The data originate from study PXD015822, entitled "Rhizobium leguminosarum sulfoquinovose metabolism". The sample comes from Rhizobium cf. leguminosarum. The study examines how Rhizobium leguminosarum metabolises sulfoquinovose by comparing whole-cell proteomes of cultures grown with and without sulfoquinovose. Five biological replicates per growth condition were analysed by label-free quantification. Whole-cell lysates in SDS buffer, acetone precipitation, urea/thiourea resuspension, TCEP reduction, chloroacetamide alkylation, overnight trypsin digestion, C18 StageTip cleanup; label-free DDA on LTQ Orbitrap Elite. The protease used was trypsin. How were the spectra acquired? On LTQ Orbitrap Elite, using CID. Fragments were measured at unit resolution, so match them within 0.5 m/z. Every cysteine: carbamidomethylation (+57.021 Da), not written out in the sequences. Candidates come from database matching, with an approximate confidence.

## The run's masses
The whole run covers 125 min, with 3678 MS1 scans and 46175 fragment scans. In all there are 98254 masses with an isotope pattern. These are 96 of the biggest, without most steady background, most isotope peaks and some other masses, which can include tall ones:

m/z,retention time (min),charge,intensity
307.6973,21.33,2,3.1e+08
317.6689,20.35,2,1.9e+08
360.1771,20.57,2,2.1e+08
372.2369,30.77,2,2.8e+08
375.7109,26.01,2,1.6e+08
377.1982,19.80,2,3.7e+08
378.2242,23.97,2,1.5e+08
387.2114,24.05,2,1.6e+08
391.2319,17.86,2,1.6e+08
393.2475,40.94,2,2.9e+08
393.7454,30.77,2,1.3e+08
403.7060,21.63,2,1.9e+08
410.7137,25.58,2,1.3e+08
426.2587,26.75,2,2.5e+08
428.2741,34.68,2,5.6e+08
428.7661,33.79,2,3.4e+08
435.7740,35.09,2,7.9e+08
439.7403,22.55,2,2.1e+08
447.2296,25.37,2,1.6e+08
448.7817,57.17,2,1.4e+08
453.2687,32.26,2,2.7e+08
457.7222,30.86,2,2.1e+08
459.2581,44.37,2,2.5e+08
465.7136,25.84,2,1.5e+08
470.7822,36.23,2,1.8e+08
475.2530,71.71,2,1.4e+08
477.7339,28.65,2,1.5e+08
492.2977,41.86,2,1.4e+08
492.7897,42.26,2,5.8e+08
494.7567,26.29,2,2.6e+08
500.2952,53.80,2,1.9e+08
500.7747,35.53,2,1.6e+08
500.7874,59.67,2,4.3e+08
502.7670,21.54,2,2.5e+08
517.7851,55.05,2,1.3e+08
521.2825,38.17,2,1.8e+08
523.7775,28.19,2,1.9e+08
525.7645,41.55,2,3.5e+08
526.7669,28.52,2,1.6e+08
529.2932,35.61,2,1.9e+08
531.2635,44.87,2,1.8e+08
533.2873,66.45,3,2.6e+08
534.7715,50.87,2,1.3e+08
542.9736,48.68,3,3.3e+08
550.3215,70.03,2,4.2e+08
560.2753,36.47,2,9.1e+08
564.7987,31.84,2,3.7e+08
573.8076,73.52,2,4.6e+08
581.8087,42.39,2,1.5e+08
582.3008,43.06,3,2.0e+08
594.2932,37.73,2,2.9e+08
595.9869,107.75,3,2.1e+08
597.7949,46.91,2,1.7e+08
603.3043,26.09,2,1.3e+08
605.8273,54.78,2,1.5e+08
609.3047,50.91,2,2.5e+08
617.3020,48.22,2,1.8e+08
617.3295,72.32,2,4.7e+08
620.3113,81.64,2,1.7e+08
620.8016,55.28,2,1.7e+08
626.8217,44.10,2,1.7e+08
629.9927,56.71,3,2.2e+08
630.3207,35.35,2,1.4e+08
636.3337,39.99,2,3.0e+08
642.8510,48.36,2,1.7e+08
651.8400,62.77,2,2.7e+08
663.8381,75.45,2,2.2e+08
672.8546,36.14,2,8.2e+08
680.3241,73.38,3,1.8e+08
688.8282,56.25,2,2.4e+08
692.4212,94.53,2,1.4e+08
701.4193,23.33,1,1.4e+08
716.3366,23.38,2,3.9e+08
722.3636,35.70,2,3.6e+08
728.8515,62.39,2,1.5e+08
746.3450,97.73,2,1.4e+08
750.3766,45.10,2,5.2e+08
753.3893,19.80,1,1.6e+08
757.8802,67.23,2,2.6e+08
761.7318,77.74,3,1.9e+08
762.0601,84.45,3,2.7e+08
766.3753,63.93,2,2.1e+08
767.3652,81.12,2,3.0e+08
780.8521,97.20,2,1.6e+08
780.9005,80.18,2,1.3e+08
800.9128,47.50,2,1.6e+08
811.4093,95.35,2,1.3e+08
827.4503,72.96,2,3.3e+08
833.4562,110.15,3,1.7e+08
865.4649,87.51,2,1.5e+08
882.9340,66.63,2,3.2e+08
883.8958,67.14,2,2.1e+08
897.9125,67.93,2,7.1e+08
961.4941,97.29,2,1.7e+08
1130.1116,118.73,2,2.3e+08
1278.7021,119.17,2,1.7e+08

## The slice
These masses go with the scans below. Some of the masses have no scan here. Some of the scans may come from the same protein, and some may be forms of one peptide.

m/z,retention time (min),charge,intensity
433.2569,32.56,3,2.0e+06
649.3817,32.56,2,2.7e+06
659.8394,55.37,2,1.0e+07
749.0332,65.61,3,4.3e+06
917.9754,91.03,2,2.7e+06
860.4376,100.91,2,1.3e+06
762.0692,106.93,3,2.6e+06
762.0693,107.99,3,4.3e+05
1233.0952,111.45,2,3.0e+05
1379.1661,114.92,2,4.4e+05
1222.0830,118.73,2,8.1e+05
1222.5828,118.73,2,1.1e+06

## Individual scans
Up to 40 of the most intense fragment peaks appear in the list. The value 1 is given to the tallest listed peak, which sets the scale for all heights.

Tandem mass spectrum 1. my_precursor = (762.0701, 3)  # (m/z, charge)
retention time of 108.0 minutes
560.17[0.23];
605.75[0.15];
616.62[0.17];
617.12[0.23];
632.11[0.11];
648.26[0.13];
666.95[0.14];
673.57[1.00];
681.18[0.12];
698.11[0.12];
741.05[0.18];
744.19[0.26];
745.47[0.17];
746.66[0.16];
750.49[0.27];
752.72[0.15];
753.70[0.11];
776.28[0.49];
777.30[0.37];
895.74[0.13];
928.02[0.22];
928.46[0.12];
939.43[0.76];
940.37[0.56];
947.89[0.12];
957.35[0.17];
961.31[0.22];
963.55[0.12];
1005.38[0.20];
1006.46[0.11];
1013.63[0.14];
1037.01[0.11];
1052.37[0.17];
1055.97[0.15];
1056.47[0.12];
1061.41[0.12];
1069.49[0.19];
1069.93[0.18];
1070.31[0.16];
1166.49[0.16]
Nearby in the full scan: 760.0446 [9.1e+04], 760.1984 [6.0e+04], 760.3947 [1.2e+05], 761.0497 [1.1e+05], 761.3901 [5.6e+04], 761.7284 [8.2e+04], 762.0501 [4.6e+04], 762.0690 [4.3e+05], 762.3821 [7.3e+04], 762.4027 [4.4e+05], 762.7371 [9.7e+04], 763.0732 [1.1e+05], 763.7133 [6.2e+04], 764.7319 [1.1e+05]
Peak labels:
776.28: y6
939.43: y7
1052.37: y8
1166.49: y9
1005.38: b10
617.12: b12^2
673.57: b13^2
940.37: y7 13C
1006.46: b10 13C
Rank 1: HGIEGIDLAVINLYPFEEVR - 90%

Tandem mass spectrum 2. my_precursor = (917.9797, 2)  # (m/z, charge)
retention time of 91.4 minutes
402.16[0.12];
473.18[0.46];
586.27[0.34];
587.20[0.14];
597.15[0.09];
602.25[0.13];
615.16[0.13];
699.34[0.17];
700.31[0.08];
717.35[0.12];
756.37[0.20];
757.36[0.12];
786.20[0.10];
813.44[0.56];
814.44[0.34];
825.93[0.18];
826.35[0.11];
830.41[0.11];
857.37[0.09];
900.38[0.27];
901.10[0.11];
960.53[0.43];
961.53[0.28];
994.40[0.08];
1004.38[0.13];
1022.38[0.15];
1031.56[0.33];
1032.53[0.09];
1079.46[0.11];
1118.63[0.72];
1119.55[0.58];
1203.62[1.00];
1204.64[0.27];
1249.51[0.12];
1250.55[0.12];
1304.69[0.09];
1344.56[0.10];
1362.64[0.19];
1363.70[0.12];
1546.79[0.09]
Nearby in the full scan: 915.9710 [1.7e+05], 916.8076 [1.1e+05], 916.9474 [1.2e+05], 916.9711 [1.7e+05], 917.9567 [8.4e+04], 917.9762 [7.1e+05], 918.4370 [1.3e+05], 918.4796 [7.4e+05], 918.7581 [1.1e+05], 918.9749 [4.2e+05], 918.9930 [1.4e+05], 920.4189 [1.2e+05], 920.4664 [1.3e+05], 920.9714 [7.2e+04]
Peak labels:
402.16: y3
473.18: y4
586.27: y5
699.34: y6
756.37: y7
813.44: y8
960.53: y9
1031.56: y10
1118.63: y11
1304.69: y13
825.93: y16^2
717.35: b7
1022.38: b10
1079.46: b11
1249.51: b13
1362.64: b14
1546.79: b16
786.20: b8-H2O
857.37: b9-H2O
1004.38: b10-H2O
1344.56: b14-H2O
994.40: a10
587.20: y5 13C
700.31: y6 13C
757.36: y7 13C
814.44: y8 13C
961.53: y9 13C
1032.53: y10 13C
1119.55: y11 13C
1250.55: b13 13C
1363.70: b14 13C
Rank 1: ALACDSVSAFGGIIALNR - 99%

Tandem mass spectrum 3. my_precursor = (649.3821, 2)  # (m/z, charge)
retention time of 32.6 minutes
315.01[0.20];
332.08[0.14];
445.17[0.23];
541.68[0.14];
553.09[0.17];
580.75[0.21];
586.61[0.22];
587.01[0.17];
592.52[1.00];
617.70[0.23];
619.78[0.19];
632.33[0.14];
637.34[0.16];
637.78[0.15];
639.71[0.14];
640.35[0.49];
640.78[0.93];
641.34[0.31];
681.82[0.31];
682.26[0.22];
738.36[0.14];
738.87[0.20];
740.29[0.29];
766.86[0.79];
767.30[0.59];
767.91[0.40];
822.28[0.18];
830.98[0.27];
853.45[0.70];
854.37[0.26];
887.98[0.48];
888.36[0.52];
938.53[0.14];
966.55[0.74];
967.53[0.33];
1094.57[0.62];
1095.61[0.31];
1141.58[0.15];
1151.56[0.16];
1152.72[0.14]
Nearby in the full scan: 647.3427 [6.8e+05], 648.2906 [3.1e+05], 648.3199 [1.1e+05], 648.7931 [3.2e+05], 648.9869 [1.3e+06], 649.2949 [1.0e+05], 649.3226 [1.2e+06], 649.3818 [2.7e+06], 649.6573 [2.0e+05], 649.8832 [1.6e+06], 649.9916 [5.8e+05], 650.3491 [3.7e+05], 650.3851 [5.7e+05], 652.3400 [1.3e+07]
Peak labels:
332.08: y3
445.17: y4
888.36: y9
1141.58: y12
740.29: b8
853.45: b9
966.55: b10
1094.57: b11
1151.56: b12
938.53: a10
315.01: y3-NH3 or y6^2
640.78: precursor-H2O^2
854.37: b9 13C
967.53: b10 13C
1095.61: b11 13C
1152.72: b12 13C
Rank 1: RPGVSTAALLQGK - 99%

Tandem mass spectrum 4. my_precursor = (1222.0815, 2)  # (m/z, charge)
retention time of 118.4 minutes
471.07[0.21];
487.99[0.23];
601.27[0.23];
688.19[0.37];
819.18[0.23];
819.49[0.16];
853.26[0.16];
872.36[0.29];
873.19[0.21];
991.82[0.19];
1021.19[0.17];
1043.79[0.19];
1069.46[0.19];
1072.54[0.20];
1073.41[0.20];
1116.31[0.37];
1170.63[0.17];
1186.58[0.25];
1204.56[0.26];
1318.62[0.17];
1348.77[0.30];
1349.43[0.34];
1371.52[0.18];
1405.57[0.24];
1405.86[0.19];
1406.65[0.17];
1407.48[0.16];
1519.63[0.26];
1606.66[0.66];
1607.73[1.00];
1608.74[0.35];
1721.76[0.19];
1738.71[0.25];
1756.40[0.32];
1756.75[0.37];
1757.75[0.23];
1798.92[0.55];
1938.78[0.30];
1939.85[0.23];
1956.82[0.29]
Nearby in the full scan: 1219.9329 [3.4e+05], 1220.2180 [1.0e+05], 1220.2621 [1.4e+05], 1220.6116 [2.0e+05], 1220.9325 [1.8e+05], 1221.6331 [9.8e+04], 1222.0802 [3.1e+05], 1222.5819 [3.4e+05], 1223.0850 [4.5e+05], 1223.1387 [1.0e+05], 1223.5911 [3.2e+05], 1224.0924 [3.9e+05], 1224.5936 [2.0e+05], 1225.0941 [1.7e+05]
Peak labels:
487.99: y4
601.27: y5
688.19: y6
872.36: y8
1072.54: y10
1405.57: y12
1519.63: y13
1606.66: y14
1371.52: b12
471.07: y4-NH3
819.18: b8-H2O
1021.19: b10-NH3
1738.71: b16-NH3
1938.78: b18-NH3
1939.85: b18-NH3 13C
Rank 1: TAAYDAMISNWFAEALSIDTPR - 90%

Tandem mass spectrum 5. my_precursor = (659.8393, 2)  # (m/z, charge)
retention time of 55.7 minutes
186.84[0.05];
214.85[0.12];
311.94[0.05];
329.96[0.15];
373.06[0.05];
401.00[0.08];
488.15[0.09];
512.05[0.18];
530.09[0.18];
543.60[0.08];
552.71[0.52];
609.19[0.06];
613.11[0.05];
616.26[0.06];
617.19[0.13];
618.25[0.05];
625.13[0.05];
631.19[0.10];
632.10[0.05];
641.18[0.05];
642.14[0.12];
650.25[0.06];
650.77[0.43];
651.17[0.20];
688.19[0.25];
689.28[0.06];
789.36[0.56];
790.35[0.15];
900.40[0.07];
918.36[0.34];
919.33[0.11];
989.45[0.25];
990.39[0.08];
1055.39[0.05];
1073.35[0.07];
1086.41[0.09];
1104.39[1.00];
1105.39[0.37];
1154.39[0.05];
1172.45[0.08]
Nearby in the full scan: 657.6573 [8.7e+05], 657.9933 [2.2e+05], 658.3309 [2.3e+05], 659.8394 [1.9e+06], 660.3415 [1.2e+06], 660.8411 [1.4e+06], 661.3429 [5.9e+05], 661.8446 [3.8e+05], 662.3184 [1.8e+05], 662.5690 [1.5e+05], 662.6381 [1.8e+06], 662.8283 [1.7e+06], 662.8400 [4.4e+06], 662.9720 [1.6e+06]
Peak labels:
488.15: y4
617.19: y5
688.19: y6
789.36: y7
918.36: y8
989.45: y9
1104.39: y10
552.71: y10^2
609.19: y11^2
214.85: b2
329.96: b3
401.00: b4
530.09: b5
631.19: b6
1073.35: b10
1172.45: b11
900.40: y8-H2O
1086.41: y10-H2O
543.60: y10-H2O^2
311.94: b3-H2O
512.05: b5-H2O
613.11: b6-H2O
1055.39: b10-H2O
1154.39: b11-H2O
373.06: a4
650.77: precursor-H2O^2
618.25: y5 13C
632.10: b6 13C
689.28: y6 13C
790.35: y7 13C
919.33: y8 13C
990.39: y9 13C
1105.39: y10 13C
Rank 1: TLDAETAEEIVK - 99%

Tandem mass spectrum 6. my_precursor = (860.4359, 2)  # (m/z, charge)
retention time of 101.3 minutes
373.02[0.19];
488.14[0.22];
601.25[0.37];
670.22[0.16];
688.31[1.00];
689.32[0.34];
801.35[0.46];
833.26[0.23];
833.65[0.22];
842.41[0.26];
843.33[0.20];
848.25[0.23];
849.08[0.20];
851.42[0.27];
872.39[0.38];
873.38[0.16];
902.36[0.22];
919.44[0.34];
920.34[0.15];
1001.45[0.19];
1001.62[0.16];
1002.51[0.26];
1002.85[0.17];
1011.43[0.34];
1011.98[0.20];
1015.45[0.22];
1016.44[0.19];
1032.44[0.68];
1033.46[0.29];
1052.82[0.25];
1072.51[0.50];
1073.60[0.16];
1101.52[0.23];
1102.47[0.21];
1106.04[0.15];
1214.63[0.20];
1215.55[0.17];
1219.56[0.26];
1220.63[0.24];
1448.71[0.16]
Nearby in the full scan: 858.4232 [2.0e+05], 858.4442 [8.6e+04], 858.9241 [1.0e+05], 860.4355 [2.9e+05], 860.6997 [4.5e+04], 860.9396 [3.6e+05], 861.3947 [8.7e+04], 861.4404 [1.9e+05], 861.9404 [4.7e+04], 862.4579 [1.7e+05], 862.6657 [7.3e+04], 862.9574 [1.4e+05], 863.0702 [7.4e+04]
Relative to scan 4, this peptide measures about 723.29 Da lighter. Recurring here: that scan's y4, y5, y6, y8 and y10.
Peak labels:
373.02: y3
488.14: y4
601.25: y5
688.31: y6
801.35: y7
872.39: y8
1001.45: y9
1072.51: y10
1219.56: y11
848.25: b7
919.44: b8
1032.44: b9
1448.71: b13
670.22: y6-H2O
902.36: b8-NH3
1015.45: b9-NH3
1101.52: b10-H2O
1214.63: b11-H2O
851.42: precursor-H2O^2
689.32: y6 13C
873.38: y8 13C
920.34: b8 13C
1033.46: b9 13C
1073.60: y10 13C
1220.63: y11 13C
Rank 1: ISNWFAEALSIDTPR - 99%

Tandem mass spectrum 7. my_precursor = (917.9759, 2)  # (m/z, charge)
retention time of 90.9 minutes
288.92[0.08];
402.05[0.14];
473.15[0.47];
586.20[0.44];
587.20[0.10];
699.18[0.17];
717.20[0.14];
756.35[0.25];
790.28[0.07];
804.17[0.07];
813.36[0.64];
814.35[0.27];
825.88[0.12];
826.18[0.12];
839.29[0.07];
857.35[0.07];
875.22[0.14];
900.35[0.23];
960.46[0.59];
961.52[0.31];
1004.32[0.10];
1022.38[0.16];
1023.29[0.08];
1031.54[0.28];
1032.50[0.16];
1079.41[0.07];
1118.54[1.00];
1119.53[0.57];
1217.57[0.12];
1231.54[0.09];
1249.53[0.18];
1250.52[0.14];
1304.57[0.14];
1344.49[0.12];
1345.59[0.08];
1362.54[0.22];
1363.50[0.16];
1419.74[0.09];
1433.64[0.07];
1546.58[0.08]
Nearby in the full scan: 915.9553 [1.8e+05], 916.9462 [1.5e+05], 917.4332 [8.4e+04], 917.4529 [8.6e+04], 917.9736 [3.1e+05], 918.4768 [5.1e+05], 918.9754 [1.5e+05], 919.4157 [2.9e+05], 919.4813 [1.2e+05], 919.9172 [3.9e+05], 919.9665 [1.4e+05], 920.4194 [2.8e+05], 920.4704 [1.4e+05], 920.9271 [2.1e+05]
The same precursor as scan 2. The peaks in common include that scan's y5, y7, y8, y9, y10, y11, y13 and y16^2.
Peak labels:
288.92: y2
402.05: y3
473.15: y4
586.20: y5
756.35: y7
813.36: y8
960.46: y9
1031.54: y10
1118.54: y11
1217.57: y12
1304.57: y13
1419.74: y14
790.28: y15^2
826.18: y16^2
717.20: b7
804.17: b8
875.22: b9
1022.38: b10
1079.41: b11
1249.53: b13
1362.54: b14
1433.64: b15
1546.58: b16
699.18: b7-H2O
857.35: b9-H2O
1004.32: b10-H2O
1231.54: b13-H2O
1344.49: b14-H2O
587.20: y5 13C
814.35: y8 13C
961.52: y9 13C
1023.29: b10 13C
1032.50: y10 13C
1119.53: y11 13C
1250.52: b13 13C
1345.59: b14-H2O 13C
1363.50: b14 13C
Rank 1: ALACDSVSAFGGIIALNR - 99%

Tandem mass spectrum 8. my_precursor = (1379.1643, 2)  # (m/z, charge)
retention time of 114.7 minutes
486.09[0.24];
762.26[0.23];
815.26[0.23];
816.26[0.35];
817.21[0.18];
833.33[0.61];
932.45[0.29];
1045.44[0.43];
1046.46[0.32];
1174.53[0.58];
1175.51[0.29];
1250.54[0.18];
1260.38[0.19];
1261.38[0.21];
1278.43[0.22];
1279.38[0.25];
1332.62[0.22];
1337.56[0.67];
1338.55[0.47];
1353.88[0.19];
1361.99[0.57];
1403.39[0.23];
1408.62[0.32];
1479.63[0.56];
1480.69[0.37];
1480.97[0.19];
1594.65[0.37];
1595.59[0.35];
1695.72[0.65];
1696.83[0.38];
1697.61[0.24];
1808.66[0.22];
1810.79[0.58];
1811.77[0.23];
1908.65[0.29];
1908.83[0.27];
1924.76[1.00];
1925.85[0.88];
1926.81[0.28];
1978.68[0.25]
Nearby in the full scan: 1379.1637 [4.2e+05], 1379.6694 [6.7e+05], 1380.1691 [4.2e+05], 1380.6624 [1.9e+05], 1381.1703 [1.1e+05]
Peak labels:
486.09: y4
762.26: y6
932.45: y8
1045.44: y9
1174.53: y10
1337.56: y11
1408.62: y12
1479.63: y13
1594.65: y14
1695.72: y15
1810.79: y16
1924.76: y17
1278.43: b11
1260.38: b11-H2O
1261.38: b11-NH3
1403.39: b13-NH3
1808.66: b16-NH3
1250.54: a11
815.26: b7-H2O or y7-H2O
816.26: b7-NH3 or y7-NH3
833.33: y7 or b7
1046.46: y9 13C
1175.51: y10 13C
1338.55: y11 13C
1480.69: y13 13C
1595.59: y14 13C
1696.83: y15 13C
1811.77: y16 13C
1925.85: y17 13C
Rank 1: QLSYNNINDTDAAYELVAEFLPEK - 99%

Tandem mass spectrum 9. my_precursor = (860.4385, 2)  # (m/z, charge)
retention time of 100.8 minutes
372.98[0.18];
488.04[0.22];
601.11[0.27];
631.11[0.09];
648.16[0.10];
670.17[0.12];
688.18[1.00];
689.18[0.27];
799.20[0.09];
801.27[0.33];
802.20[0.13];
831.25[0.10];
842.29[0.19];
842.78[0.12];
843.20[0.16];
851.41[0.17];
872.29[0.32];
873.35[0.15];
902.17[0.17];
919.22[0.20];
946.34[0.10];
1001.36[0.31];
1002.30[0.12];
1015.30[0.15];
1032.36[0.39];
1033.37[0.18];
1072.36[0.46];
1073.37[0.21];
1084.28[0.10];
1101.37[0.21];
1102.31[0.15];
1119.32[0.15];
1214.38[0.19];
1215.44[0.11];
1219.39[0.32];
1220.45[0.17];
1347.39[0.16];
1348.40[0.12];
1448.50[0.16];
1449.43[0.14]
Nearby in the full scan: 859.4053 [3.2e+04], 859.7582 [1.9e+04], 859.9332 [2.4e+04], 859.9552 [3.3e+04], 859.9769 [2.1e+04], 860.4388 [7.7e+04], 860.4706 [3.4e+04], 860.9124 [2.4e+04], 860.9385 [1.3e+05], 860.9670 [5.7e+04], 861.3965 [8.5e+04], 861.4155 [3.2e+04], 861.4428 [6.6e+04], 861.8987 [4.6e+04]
The same precursor as scan 6. Recurring here: scan 6's y4, y5, y6, y7, y8, y9, y10 and y11.
Peak labels:
372.98: y3
488.04: y4
601.11: y5
688.18: y6
801.27: y7
872.29: y8
1001.36: y9
1072.36: y10
1219.39: y11
648.16: b5
919.22: b8
1032.36: b9
1119.32: b10
1347.39: b12
1448.50: b13
670.17: y6-H2O
631.11: b5-NH3
831.25: b7-NH3
902.17: b8-NH3
1015.30: b9-NH3
1101.37: b10-H2O
1214.38: b11-H2O
851.41: precursor-H2O^2
689.18: y6 13C
802.20: y7 13C
873.35: y8 13C
1002.30: y9 13C
1033.37: b9 13C
1073.37: y10 13C
1220.45: y11 13C
1348.40: b12 13C
1449.43: b13 13C
Rank 1: ISNWFAEALSIDTPR - 99%

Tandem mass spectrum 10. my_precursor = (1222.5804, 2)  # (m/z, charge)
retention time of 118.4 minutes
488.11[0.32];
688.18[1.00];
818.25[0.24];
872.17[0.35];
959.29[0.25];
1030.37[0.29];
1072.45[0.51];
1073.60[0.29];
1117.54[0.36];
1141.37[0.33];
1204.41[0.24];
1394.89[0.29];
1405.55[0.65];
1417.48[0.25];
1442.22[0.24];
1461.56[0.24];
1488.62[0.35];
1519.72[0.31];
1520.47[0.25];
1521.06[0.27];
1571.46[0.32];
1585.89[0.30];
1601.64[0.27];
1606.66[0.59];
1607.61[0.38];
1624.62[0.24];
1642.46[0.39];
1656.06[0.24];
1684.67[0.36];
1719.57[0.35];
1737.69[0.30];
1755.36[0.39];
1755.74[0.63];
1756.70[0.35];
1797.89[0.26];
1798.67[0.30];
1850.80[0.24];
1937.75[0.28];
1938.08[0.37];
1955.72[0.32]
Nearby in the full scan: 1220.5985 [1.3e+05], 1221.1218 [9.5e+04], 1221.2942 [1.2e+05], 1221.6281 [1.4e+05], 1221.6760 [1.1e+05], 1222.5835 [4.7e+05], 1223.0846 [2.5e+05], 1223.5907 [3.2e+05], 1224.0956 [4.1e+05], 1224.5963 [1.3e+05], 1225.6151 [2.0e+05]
Peak labels:
488.11: y4
688.18: y6
872.17: y8
1072.45: y10
1405.55: y12
1519.72: y13
1606.66: y14
1719.57: y15
1850.80: y16
1442.22: b13
1571.46: b14
1642.46: b15
1755.74: b16
1955.72: b18
1624.62: b15-H2O
1737.69: b16-H2O
1937.75: b18-H2O
1073.60: y10 13C
1607.61: y14 13C
1756.70: b16 13C
Rank 1: TAAYDAMISNWFAEALSIDTPR with an M+1 precursor - 99%

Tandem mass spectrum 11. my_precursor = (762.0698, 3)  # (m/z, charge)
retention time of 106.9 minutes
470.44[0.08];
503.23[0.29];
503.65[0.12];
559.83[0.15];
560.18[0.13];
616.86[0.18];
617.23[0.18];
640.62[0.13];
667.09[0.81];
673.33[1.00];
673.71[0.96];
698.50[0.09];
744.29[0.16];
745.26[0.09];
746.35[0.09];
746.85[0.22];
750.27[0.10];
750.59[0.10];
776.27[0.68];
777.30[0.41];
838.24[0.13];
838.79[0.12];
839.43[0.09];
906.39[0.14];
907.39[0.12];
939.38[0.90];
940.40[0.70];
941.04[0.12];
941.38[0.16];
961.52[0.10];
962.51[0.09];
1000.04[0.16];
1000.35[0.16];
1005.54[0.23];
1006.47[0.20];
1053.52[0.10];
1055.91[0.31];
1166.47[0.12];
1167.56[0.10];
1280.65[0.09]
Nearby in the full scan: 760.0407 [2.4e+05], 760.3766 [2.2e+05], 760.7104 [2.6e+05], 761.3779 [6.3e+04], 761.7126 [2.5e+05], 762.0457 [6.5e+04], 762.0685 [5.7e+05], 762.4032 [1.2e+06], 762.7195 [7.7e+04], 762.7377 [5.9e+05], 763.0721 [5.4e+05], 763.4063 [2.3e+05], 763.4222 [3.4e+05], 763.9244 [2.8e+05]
The same precursor as scan 1. The peaks in common include that scan's b10, b12^2, b13^2, y6, y7 and y9.
Peak labels:
776.27: y6
939.38: y7
470.44: y7^2
1166.47: y9
640.62: y10^2
906.39: b9
1005.54: b10
503.23: b10^2
559.83: b11^2
617.23: b12^2
673.33: b13^2
1055.91: b19^2
777.30: y6 13C
1167.56: y9 13C
Rank 1: HGIEGIDLAVINLYPFEEVR - 99%

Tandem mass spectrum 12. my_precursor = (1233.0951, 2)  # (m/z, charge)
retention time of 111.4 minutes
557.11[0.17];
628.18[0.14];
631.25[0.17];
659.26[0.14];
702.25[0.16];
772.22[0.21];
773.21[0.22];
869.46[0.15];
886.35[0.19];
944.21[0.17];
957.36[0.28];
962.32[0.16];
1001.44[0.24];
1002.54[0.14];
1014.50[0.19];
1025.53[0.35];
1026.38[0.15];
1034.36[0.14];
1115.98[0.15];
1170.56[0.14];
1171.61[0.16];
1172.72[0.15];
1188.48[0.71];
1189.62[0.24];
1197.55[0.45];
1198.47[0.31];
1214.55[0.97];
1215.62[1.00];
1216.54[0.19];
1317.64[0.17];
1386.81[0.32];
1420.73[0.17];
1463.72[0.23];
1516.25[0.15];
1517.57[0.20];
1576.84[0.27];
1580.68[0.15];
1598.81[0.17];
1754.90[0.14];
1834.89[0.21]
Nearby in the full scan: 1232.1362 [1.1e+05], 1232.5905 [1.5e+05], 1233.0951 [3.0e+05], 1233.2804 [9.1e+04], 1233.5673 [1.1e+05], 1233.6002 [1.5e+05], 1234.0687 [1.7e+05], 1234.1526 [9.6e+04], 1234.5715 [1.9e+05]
Peak labels:
962.32: y9
1188.48: y11
1317.64: y12
659.26: y12^2
869.46: y16^2
1834.89: y17
631.25: b6
1170.56: y11-H2O
1171.61: y11-NH3
886.35: a9
1172.72: y11-NH3 13C
1189.62: y11 13C
Rank 1: VTTLTDPADYAELLEQLSADDGK - 60%

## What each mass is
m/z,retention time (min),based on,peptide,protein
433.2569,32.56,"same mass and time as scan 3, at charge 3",RPGVSTAALLQGK,purH
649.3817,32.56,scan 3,RPGVSTAALLQGK,purH
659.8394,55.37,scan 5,TLDAETAEEIVK,purH
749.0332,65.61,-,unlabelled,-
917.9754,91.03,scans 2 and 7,ALACDSVSAFGGIIALNR,purH
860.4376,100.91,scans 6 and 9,ISNWFAEALSIDTPR,purH
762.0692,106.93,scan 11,HGIEGIDLAVINLYPFEEVR,purH
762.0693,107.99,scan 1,HGIEGIDLAVINLYPFEEVR,purH
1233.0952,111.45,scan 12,VTTLTDPADYAELLEQLSADDGK (uncertain),"purH, if the peptide is right"
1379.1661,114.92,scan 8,QLSYNNINDTDAAYELVAEFLPEK,purH
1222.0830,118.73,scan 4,TAAYDAMISNWFAEALSIDTPR,purH
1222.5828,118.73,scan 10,TAAYDAMISNWFAEALSIDTPR with an M+1 precursor,purH

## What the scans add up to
- Scans 1, 2, 3, 4, 5, 6, 7, 8, 9, 10 and 11: 7 peptides of Bifunctional purine biosynthesis protein PurH (purH, A0A7Y2R1R5, Rhizobium laguerreae). These scans cover residues 104-123, 193-214, 245-281 and 309-338 of its 538 residues. Scan 12 may belong here too.